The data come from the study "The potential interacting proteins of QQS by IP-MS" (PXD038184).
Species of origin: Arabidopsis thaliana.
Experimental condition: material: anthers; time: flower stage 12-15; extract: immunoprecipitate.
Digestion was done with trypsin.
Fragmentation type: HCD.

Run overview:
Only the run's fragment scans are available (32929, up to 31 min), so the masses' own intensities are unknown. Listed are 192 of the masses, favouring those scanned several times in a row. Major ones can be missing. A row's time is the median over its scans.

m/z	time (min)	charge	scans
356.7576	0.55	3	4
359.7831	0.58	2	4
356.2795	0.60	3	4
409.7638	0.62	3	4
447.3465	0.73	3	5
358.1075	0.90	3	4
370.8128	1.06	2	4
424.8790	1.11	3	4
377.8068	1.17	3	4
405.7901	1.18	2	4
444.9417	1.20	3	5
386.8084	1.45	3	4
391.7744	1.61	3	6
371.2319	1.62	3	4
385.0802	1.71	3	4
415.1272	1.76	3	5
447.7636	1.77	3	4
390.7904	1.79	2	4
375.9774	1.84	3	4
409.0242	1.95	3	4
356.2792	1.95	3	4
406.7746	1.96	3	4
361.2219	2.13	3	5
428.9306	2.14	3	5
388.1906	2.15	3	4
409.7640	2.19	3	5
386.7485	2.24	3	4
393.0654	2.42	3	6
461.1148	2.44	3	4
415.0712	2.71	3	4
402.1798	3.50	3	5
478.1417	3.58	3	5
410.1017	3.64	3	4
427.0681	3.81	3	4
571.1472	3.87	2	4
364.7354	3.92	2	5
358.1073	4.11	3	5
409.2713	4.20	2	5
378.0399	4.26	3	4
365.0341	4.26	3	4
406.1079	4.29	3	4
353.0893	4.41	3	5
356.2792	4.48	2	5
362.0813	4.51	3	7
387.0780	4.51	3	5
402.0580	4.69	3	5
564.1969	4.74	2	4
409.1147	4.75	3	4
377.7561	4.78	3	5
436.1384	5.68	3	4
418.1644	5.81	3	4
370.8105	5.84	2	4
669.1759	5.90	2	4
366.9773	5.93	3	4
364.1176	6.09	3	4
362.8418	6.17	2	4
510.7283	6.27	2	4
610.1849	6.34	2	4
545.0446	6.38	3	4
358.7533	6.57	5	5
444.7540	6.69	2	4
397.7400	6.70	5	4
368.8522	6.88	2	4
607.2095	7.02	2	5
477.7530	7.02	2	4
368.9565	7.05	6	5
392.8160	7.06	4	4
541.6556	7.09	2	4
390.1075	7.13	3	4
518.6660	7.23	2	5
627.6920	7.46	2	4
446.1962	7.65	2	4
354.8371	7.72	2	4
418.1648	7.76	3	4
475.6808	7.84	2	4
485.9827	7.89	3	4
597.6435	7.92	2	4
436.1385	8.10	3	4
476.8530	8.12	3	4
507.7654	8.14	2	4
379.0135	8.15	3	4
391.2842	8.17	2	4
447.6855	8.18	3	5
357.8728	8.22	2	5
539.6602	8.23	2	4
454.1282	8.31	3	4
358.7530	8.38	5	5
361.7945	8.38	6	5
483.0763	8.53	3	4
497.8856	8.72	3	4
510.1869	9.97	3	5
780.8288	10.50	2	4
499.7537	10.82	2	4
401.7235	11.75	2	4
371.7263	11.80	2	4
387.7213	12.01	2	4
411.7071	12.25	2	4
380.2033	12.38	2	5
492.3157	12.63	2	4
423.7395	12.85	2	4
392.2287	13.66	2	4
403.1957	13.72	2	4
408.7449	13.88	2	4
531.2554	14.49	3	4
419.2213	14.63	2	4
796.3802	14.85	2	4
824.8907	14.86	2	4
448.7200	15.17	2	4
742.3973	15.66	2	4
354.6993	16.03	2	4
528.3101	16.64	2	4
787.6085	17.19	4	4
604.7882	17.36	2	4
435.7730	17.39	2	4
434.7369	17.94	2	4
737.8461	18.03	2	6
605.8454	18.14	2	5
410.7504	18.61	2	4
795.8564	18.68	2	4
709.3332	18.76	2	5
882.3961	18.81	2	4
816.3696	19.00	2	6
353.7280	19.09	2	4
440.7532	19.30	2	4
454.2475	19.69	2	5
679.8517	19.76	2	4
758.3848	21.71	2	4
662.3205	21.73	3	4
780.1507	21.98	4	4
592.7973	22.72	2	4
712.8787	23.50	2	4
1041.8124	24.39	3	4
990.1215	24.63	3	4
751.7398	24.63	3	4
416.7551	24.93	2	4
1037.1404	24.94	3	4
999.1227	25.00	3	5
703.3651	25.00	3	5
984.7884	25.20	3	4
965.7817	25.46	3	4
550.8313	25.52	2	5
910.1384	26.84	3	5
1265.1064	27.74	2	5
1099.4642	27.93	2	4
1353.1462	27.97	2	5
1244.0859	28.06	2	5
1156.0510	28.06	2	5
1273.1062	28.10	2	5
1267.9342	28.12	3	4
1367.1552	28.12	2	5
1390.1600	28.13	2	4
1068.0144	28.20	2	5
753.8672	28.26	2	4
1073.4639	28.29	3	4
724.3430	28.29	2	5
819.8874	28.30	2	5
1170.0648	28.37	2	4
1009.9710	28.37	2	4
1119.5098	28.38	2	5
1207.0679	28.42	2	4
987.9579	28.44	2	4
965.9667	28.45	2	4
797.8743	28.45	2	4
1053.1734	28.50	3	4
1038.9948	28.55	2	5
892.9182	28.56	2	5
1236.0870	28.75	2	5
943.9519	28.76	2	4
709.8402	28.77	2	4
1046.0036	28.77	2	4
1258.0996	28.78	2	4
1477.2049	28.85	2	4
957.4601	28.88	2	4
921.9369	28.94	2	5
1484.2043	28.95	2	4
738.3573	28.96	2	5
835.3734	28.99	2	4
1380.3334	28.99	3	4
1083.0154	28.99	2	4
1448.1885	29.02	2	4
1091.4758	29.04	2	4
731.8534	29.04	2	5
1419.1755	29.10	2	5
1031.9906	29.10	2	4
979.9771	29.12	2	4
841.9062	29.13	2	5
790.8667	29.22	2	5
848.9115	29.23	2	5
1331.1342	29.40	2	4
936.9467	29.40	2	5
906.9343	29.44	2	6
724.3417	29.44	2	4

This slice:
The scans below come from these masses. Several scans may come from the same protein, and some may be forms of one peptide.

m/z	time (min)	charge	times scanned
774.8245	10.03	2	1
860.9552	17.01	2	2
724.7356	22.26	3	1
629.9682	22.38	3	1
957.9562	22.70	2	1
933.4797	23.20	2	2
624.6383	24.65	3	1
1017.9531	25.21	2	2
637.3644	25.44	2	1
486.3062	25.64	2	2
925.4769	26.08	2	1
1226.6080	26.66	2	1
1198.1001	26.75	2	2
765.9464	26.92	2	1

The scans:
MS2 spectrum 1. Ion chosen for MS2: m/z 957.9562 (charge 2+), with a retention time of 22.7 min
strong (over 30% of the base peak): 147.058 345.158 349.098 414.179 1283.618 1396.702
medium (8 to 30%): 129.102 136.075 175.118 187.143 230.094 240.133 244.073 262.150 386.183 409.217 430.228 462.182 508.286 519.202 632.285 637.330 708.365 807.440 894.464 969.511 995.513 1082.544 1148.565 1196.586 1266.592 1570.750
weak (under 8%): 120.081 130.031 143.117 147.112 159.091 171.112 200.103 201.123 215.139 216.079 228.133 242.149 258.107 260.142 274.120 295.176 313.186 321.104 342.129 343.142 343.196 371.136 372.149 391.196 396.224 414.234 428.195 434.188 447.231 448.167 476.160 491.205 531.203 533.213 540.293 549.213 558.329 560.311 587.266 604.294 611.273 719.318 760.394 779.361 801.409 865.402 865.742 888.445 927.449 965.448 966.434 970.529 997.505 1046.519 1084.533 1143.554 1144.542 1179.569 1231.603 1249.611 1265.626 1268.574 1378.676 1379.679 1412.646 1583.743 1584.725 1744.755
Proposed peptide: (+57.02)-AVC(+57.02)MISNSTSVAEVFSR, likely
Annotated peaks:
mz,ion
120.081,Imm-F
143.117,int VA-CO
171.112,int VA
175.118,y1+
201.123,int IS
228.133,b2+
262.150,y2+
409.217,y3+
491.205,a4+
508.286,y4+
519.202,b4+
604.294,a5+
632.285,b5+
637.330,y5+
708.365,y6+
719.318,b6+
807.440,y7+
894.464,y8+
995.513,y9+
1082.544,y10+
1179.569,y11-NH3+
1196.586,y11+
1266.592,y12-NH3+
1283.618,y12+
1379.679,y13-NH3+
1396.702,y13+

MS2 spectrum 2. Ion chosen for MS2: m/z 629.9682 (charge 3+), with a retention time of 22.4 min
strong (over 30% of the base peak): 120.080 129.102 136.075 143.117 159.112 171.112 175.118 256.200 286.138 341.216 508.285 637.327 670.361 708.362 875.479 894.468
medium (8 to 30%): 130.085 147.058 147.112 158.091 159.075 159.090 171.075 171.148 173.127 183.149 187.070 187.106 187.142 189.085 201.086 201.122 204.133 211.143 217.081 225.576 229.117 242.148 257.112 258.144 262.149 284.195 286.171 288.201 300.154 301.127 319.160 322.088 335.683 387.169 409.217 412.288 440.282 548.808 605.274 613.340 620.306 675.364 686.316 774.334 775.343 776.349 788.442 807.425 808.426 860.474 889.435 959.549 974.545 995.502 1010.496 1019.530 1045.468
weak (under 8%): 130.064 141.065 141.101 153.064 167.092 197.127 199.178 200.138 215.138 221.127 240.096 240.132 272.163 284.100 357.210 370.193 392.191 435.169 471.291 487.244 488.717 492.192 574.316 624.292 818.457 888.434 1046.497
Proposed peptide: AVC(+71.04)M(+15.99)ISNSTSVAEVFSR, likely
Annotated peaks:
mz,ion
120.080,Imm-F
143.117,a2+
158.091,y1-NH3+
171.112,b2+
175.118,y1+
240.132,int SVA-H2O
258.144,int SVA
262.149,y2+
300.154,int VAE
392.191,y3-NH3+
409.217,y3+
435.169,int C(+71.04)M(+15.99)I
492.192,b4+
508.285,y4+
605.274,b5+
620.306,y5-NH3+
624.292,precursor-NH3+++
637.327,y5+
708.362,y6+
807.425,y7+
894.468,y8+
995.502,y9+

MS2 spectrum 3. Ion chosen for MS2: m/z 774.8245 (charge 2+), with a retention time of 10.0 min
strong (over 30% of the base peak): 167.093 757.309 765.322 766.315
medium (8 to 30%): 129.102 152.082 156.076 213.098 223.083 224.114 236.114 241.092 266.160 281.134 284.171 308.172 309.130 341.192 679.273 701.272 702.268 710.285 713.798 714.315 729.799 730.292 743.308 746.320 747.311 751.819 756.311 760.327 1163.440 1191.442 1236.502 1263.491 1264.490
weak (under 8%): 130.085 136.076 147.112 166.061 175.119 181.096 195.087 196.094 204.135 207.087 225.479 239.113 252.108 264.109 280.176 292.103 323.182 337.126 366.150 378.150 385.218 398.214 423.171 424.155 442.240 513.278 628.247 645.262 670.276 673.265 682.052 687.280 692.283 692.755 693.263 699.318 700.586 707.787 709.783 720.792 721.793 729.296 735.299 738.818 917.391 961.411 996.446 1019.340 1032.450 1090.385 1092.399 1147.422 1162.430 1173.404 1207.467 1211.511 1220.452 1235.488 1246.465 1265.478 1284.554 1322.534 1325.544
Proposed peptide: unknown

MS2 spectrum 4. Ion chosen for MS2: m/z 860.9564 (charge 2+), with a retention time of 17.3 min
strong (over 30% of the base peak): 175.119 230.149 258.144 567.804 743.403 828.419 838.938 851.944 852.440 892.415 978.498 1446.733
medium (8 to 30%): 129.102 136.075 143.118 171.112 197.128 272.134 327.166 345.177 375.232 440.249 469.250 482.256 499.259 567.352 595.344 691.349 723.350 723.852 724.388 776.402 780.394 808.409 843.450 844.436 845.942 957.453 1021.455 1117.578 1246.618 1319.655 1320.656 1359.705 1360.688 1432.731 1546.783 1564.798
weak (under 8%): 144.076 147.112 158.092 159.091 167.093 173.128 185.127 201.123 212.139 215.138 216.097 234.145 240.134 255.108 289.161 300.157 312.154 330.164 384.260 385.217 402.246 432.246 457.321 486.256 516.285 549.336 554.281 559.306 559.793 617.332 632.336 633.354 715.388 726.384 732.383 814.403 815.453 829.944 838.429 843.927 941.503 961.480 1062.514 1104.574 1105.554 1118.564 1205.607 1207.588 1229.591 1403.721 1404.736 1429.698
Proposed peptide: (+57.02)-SLSIERPTYTNLNR, likely
Annotated peaks:
mz,ion
136.075,Imm-Y
158.092,y1-NH3+
173.128,int LS-CO
175.119,y1+
201.123,int LS
216.097,int TN
230.149,a2+
240.134,b2-H2O+
258.144,b2+
272.134,y2-NH3+
289.161,y2+
312.154,int SIE-H2O
327.166,b3-H2O+
330.164,int SIE
345.177,b3+
385.217,y3-NH3+
402.246,y3+
440.249,b4-H2O+
499.259,y4-NH3+
516.285,y4+
567.804,y9++
617.332,y5+
726.384,b6-NH3+
732.383,y12++
743.403,b6+
780.394,y6+
851.944,precursor-H2O++
852.440,precursor-NH3++
941.503,b8+
961.480,y8-NH3+
978.498,y8+
1104.574,b9+
1117.578,y9-NH3+
1205.607,b10+
1246.618,y10-NH3+
1319.655,b11+
1320.656,b11+ 13C
1359.705,y11-NH3+
1432.731,b12+
1446.733,y12-NH3+
1546.783,b13+

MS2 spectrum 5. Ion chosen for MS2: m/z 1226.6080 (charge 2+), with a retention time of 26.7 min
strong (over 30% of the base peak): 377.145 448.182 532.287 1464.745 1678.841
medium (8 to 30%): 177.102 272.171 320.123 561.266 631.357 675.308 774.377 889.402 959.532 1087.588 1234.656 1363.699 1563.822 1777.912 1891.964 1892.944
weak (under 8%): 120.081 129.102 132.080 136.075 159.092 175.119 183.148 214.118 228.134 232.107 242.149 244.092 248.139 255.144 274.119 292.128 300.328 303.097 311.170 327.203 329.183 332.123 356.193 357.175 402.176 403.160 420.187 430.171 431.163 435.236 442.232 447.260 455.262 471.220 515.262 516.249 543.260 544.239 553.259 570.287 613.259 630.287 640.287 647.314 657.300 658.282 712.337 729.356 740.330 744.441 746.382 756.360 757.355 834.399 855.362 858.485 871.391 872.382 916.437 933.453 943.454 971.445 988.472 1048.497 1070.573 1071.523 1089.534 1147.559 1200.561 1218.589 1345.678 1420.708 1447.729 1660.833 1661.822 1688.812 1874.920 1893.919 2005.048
Proposed peptide: FD(+57.02)GALNVDVTEFQTNLVPYPR, likely
Annotated peaks:
mz,ion
120.081,Imm-F
136.075,Imm-Y
175.119,y1+
214.118,int NV
228.134,int LN
242.149,int GAL
255.144,y2-NH3+
272.171,y2+
292.128,a2+
311.170,int TNL-H2O
320.123,b2+
327.203,int LNV
329.183,int TNL
356.193,int GALN
377.145,b3+
420.187,a4+
430.171,b4-H2O+
435.236,y3+
442.232,int LNVD
448.182,b4+
515.262,y4-NH3+
532.287,y4+
543.260,b5-H2O+
561.266,b5+
631.357,y5+
647.314,a6+
657.300,b6-H2O+
658.282,b6-NH3+
675.308,b6+
744.441,y6+
746.382,a7+
756.360,b7-H2O+
757.355,b7-NH3+
774.377,b7+
858.485,y7+
871.391,b8-H2O+
872.382,b8-NH3+
889.402,b8+
959.532,y8+
971.445,b9-NH3+
988.472,b9+
1087.588,y9+
1200.561,b11-H2O+
1234.656,y10+
1345.678,y11-H2O+
1363.699,y11+
1447.729,y12-NH3+
1464.745,y12+
1563.822,y13+
1660.833,y14-H2O+
1661.822,y14-NH3+
1678.841,y14+
1777.912,y15+
1874.920,y16-NH3+
1891.964,y16+
2005.048,y17+

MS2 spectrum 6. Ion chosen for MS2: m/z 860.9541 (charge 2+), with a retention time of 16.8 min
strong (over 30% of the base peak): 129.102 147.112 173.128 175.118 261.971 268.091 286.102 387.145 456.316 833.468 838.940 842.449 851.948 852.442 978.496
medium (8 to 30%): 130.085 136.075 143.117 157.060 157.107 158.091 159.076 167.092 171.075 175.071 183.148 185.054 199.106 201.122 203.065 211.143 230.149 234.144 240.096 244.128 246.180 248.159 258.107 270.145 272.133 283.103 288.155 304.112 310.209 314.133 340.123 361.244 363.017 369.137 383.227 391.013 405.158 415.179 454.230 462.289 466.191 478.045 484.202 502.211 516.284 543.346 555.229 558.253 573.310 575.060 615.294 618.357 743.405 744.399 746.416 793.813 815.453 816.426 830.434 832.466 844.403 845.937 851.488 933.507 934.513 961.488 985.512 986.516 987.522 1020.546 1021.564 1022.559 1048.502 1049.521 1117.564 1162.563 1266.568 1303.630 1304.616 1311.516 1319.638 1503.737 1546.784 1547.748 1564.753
Proposed peptide: SLSIE(+57.02)RPTYTNLNR, possible
Annotated peaks:
mz,ion
136.075,Imm-Y
157.107,y1-H2O+
158.091,y1-NH3+
173.128,a2+
175.118,y1+
201.122,b2+
270.145,b3-H2O+
272.133,y2-NH3+
288.155,b3+
383.227,b4-H2O+
516.284,y4+
743.405,b6+
851.948,precursor-H2O++
852.442,precursor-NH3++
961.488,y8-NH3+
978.496,y8+
1117.564,y9-NH3+
1303.630,y10-NH3+
1319.638,b11+
1503.737,y12-NH3+
1546.784,b13+

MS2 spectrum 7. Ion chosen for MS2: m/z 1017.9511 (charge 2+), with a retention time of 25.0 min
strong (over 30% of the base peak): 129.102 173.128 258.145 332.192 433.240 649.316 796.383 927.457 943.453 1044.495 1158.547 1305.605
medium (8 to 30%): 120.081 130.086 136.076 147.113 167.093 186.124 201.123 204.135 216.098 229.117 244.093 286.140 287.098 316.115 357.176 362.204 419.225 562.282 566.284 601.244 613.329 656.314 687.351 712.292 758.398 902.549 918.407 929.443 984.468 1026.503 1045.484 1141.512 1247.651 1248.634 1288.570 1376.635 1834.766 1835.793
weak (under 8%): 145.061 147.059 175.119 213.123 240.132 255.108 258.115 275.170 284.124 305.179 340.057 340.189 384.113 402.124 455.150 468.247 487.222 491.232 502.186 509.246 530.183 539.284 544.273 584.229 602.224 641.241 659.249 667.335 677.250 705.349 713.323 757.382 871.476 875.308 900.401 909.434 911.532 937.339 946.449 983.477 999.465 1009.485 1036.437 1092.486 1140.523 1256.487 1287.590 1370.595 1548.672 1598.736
Proposed peptide: no reliable match

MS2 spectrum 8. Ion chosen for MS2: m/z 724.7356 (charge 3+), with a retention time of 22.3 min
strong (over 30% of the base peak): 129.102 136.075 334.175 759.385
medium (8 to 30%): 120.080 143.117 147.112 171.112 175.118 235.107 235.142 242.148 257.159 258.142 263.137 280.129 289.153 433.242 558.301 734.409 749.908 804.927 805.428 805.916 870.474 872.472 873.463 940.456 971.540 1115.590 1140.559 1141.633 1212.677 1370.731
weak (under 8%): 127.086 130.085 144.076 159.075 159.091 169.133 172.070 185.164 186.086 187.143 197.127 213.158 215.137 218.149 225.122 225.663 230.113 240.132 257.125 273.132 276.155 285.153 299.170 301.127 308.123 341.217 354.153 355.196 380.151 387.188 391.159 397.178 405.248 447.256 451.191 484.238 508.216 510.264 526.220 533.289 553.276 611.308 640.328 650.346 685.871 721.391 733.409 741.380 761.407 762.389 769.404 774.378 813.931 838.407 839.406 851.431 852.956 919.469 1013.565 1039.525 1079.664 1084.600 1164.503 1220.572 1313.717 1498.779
Proposed peptide: VAYVLQGAGTAGIVLPEKEEK, confident
Annotated peaks:
mz,ion
129.102,y1-H2O+
130.085,y1-NH3+
136.075,Imm-Y
143.117,a2+
147.112,y1+
159.075,int GT
171.112,b2+
185.164,int VL-CO
186.086,int QG
213.158,int VL
230.113,int AGT
235.107,int AY
235.142,int YV-CO
242.148,int LQ
257.125,int QGA
258.142,y2-H2O+
263.137,int YV
276.155,y2+
299.170,int LQG
334.175,b3+
341.217,int VLQ
355.196,int PEK
387.188,y3-H2O+
405.248,a4+
433.242,b4+
447.256,int AYVL
484.238,int PEKE
533.289,y4+
685.871,y13++
721.391,y14++
741.380,y6-H2O+
749.908,y15++
759.385,y6+
804.927,y16-H2O++
805.428,y16-NH3++
813.931,y16++
870.474,y17++
872.472,y7+
971.540,y8+
1013.565,b20++
1141.633,y10+
1212.677,y11+
1313.717,y12+
1370.731,y13+

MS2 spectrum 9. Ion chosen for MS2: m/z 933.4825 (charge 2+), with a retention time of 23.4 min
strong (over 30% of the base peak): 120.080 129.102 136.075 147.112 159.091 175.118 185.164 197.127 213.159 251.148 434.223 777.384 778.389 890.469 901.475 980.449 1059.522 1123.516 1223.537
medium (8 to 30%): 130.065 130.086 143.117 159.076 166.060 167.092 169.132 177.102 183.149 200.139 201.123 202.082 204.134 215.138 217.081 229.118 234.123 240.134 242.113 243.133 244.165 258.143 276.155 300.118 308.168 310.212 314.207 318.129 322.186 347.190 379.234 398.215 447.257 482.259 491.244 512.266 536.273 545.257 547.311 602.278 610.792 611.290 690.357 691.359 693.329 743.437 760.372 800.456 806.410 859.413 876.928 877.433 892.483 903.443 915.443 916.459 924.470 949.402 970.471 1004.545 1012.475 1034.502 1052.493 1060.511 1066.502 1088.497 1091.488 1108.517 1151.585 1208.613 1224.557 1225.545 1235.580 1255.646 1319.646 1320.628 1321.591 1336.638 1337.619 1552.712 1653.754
Proposed peptide: unknown

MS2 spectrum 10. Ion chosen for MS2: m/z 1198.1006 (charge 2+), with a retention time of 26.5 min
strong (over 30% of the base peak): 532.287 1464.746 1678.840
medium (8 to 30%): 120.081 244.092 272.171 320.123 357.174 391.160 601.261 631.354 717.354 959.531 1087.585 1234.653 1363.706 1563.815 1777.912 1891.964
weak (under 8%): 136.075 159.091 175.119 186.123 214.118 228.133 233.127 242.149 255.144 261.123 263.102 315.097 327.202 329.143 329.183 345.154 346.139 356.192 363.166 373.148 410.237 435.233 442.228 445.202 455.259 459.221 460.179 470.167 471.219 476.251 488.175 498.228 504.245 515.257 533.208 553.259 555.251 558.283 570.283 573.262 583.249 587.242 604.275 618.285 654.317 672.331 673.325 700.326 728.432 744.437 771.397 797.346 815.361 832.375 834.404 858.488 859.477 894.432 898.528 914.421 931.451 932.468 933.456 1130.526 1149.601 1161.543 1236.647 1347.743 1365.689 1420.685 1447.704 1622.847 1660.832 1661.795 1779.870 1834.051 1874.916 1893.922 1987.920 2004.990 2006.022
Proposed peptide: FDGALNVDVTEFQTNLVPYPR, confident
Annotated peaks:
mz,ion
120.081,Imm-F
136.075,Imm-Y
175.119,y1+
186.123,int NV-CO
214.118,int NV
228.133,int LN
233.127,int PY-CO
242.149,int GAL
244.092,int DGA
255.144,y2-NH3+
261.123,int PY
263.102,b2+
272.171,y2+
320.123,b3+
327.202,int LNV
329.143,int NVD
329.183,int TNL
356.192,int GALN
357.174,int DGAL
363.166,a4+
373.148,b4-H2O+
391.160,b4+
435.233,y3+
442.228,int LNVD
476.251,a5+
504.245,b5+
515.257,y4-NH3+
532.287,y4+
601.261,b6-NH3+
618.285,b6+
631.354,y5+
700.326,b7-NH3+
717.354,b7+
744.437,y6+
815.361,b8-NH3+
832.375,b8+
858.488,y7+
914.421,b9-NH3+
931.451,b9+
959.531,y8+
1087.585,y9+
1161.543,b11+
1234.653,y10+
1363.706,y11+
1447.704,y12-NH3+
1464.746,y12+
1563.815,y13+
1660.832,y14-H2O+
1661.795,y14-NH3+
1678.840,y14+
1777.912,y15+
1874.916,y16-NH3+
1891.964,y16+

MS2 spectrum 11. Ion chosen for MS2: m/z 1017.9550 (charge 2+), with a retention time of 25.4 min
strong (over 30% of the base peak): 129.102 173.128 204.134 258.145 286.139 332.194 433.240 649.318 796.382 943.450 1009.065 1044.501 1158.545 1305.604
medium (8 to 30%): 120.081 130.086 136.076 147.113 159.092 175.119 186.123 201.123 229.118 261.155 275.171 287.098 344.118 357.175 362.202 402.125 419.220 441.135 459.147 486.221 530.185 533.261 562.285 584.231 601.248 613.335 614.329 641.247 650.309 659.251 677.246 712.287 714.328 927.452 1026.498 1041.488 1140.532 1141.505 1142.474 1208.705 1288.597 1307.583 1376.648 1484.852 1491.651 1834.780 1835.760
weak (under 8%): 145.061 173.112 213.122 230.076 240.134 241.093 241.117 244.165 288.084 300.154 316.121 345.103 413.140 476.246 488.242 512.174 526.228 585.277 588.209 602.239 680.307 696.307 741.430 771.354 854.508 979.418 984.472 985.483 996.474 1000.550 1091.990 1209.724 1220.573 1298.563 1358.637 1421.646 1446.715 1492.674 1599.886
Proposed peptide: TVGGGD(+57.02)DAFNTFFSETGAGK, likely
Annotated peaks:
mz,ion
120.081,Imm-F
129.102,y1-H2O+
130.086,y1-NH3+
147.113,y1+
173.128,a2+
186.123,y2-H2O+
201.123,b2+
204.134,y2+
230.076,int GD(+57.02)
240.134,b3-H2O+
258.145,b3+
275.171,y3+
287.098,int GGD(+57.02)
288.084,int D(+57.02)D
332.194,y4+
344.118,int GGGD(+57.02)
345.103,int GD(+57.02)D
402.125,int GGD(+57.02)D
433.240,y5+
526.228,b6-H2O+
562.285,y6+
641.247,b7-H2O+
649.318,y7+
680.307,y13-NH3++
712.287,b8-H2O+
796.382,y8+
943.450,y9+
1026.498,y10-H2O+
1044.501,y10+
1140.532,y11-H2O+
1141.505,y11-NH3+
1158.545,y11+
1288.597,y12-NH3+
1305.604,y12+
1358.637,y13-H2O+
1376.648,y13+
1834.780,y18+

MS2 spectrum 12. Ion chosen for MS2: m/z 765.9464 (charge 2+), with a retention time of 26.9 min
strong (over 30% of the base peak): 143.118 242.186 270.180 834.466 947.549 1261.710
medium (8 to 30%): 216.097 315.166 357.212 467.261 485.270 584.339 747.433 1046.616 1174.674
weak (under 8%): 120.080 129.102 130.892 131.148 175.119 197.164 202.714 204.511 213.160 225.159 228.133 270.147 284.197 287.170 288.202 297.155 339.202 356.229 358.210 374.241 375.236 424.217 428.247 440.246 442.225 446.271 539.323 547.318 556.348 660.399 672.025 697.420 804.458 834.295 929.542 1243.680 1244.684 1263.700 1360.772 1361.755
Proposed peptide: (+57.02)-LVSQVISSLTASLR, likely
Annotated peaks:
mz,ion
143.118,a1+
175.119,y1+
213.160,int VI
216.097,int SQ
228.133,int QV
242.186,a2+
270.180,b2+
288.202,y2+
297.155,int VSQ-H2O
315.166,int VSQ
339.202,b3-H2O+
357.212,b3+
358.210,y3-NH3+
375.236,y3+
428.247,int SQVI
446.271,y4+
467.261,b4-H2O+
485.270,b4+
547.318,y5+
584.339,b5+
660.399,y6+
697.420,b6+
747.433,y7+
834.466,y8+
929.542,y9-H2O+
947.549,y9+
1046.616,y10+
1174.674,y11+
1243.680,b12+
1244.684,y12-NH3+
1261.710,y12+
1360.772,y13+

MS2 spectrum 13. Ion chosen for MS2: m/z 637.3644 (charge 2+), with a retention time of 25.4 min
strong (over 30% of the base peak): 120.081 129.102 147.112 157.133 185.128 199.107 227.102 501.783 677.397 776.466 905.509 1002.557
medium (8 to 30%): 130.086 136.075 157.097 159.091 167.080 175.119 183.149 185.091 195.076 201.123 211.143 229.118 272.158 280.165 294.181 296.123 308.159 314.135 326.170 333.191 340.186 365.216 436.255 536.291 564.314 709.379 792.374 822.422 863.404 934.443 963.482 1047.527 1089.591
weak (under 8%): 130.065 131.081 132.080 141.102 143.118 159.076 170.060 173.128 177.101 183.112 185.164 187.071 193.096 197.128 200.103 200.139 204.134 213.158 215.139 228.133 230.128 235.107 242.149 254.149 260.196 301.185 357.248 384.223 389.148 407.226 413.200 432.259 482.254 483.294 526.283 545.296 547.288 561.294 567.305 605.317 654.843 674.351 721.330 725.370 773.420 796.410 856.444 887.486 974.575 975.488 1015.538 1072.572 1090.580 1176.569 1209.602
Proposed peptide: ALSPEVLQAAFK, probable
Annotated peaks:
mz,ion
120.081,Imm-F
129.102,y1-H2O+
130.086,y1-NH3+
147.112,y1+
157.097,int SP-CO
157.133,a2+
167.080,int SP-H2O
173.128,int LS-CO
183.112,int LS-H2O
185.091,int SP
185.128,b2+
185.164,int VL-CO
199.107,int PE-CO
200.103,int QA
201.123,int LS
213.158,int VL
227.102,int PE
229.118,int EV
242.149,int LQ
254.149,b3-H2O+
272.158,b3+
294.181,y2+
296.123,int SPE-H2O
308.159,int PEV-H2O
314.135,int SPE
326.170,int PEV
365.216,y3+
384.223,int LQAA
413.200,int SPEV
436.255,y4+
501.783,y9++
536.291,y10-H2O++
545.296,y10++
547.288,y5-NH3+
564.314,y5+
677.397,y6+
776.466,y7+
905.509,y8+
1002.557,y9+
1072.572,y10-NH3+
1089.591,y10+

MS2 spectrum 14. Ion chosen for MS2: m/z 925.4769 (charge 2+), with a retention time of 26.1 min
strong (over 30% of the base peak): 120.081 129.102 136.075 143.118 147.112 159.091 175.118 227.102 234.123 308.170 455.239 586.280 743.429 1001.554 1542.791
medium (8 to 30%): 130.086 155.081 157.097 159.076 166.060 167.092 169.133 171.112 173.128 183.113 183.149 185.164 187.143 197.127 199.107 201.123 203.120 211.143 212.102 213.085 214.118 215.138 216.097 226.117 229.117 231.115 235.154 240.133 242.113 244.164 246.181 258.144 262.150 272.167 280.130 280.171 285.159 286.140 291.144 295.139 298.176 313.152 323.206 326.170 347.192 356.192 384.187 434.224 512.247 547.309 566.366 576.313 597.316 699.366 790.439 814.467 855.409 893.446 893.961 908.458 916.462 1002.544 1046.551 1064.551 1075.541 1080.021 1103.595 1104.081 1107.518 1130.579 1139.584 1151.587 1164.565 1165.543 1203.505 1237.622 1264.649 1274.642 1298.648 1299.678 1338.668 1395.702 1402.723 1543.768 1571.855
Proposed peptide: (+57.02)-IHFMLSSYAPVISAEK, possible or IH(+57.02)FMLSSYAPVISAEK, unlikely
Too few site-determining ions to place the modification firmly.
Annotated peaks, taking the likeliest candidate:
mz,ion
120.081,Imm-F
129.102,y1-H2O+
130.086,y1-NH3+
136.075,Imm-Y
143.118,a1+
147.112,y1+
171.112,b1+
258.144,y2-H2O+
308.170,b2+
347.192,y3+
434.224,y4+
455.239,b3+
547.309,y5+
586.280,b4+
699.366,b5+
743.429,y7+
814.467,y8+
855.409,b7-H2O+
916.462,precursor-H2O++
1046.551,y10-H2O+
1064.551,y10+
1107.518,b9+
1151.587,y11+
1395.702,y13+
1542.791,y14+

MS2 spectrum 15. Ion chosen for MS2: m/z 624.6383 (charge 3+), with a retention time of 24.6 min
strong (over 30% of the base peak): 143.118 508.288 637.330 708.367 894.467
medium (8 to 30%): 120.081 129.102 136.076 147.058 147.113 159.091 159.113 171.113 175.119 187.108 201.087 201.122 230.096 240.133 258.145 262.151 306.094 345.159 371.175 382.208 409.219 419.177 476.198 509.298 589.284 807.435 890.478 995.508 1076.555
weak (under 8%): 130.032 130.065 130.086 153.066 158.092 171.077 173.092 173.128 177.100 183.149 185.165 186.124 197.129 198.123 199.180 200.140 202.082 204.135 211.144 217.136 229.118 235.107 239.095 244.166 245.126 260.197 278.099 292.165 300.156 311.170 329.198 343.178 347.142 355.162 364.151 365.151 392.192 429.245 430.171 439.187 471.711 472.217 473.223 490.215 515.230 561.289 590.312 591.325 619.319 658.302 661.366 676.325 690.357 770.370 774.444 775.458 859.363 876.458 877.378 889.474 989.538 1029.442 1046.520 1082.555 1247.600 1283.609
Proposed peptide: AVC(+71.04)MISNSTSVAEVFSR, probable
Annotated peaks:
mz,ion
120.081,Imm-F
143.118,a2+
158.092,y1-NH3+
159.113,int SV-CO
171.113,b2+
173.092,int AE-CO
173.128,int IS-CO
175.119,y1+
187.108,int SV
201.087,int AE
201.122,int IS
202.082,int SN
229.118,int EV
235.107,int FS
240.133,int SVA-H2O
245.126,y2-NH3+
258.145,int SVA
262.151,y2+
278.099,int C(+71.04)M-CO
300.156,int VAE
306.094,int C(+71.04)M
345.159,b3+
392.192,y3-NH3+
409.219,y3+
419.177,int C(+71.04)MI
476.198,b4+
508.288,y4+
561.289,a5+
589.284,b5+
619.319,y5-H2O+
637.330,y5+
658.302,b6-H2O+
690.357,y6-H2O+
708.367,y6+
807.435,y7+
876.458,y8-H2O+
894.467,y8+
995.508,y9+
1082.555,y10+

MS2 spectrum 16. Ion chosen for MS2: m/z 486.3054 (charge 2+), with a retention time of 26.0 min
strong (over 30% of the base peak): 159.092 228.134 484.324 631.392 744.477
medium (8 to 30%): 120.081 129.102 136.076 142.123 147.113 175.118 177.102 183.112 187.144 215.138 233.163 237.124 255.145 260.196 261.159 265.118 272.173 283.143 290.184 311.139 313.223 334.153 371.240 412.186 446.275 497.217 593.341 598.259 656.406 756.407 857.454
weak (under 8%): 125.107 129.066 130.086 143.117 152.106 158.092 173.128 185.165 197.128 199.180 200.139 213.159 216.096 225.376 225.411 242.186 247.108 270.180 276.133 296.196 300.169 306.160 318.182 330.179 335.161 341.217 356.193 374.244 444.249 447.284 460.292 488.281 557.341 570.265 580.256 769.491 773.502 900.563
Proposed peptide: AGVLFIVPR, confident
Annotated peaks:
mz,ion
120.081,Imm-F
129.066,b2+
158.092,y1-NH3+
175.118,y1+
185.165,int VL-CO
197.128,int VP
200.139,a3+
213.159,int VL
228.134,b3+
233.163,int LF-CO
255.145,y2-NH3+
261.159,int LF
270.180,int GVL
272.173,y2+
313.223,a4+
341.217,b4+
371.240,y3+
374.244,int LFI
460.292,a5+
484.324,y4+
488.281,b5+
631.392,y5+
744.477,y6+
900.563,y8+

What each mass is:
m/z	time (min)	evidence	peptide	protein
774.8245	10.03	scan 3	not assigned	-
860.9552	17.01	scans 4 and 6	(+57.02)-SLSIERPTYTNLNR (uncertain)	TUBA2, if the peptide is right
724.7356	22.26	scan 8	VAYVLQGAGTAGIVLPEKEEK	Cupin type-1 domain-containing protein (A0A178VNT7)
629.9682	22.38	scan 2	AVC(+71.04)M(+15.99)ISNSTSVAEVFSR (uncertain)	TUBA2 (or a close relative), if the peptide is right
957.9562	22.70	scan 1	(+57.02)-AVC(+57.02)MISNSTSVAEVFSR (uncertain)	TUBA2 (or a close relative), if the peptide is right
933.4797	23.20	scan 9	not assigned	-
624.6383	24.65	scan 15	AVC(+71.04)MISNSTSVAEVFSR	TUBA2 (or a close relative)
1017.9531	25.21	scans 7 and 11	TVGGGD(+57.02)DAFNTFFSETGAGK (uncertain)	TUBA2 (or a close relative), if the peptide is right
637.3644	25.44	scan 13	ALSPEVLQAAFK	Cupin type-1 domain-containing protein (A0A178VNT7)
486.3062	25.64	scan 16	AGVLFIVPR	Cupin type-1 domain-containing protein (A0A178VNT7)
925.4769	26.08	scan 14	(+57.02)-IHFMLSSYAPVISAEK (site uncertain)	TUBA2 (or a close relative)
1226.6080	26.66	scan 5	FD(+57.02)GALNVDVTEFQTNLVPYPR (uncertain)	TUBA2 (or a close relative), if the peptide is right
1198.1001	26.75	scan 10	FDGALNVDVTEFQTNLVPYPR	TUBA2 (or a close relative)
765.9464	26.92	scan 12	(+57.02)-LVSQVISSLTASLR (uncertain)	TUBA2 (or a close relative), if the peptide is right

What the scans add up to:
- Scans 8, 13 and 16: 3 peptides of Cupin type-1 domain-containing protein (At2g28680, A0A178VNT7). These scans cover residues 60-80, 275-283 and 321-332 of its 356 residues.
- Scans 10, 14 and 15: 3 peptides of Tubulin alpha-2 chain (TUBA2, B9DGT7). These scans cover residues 244-280 and 374-390 of its 450 residues. Each could also come from a close relative. Scans 1, 2, 4, 5, 6, 11 and 12 may belong here too.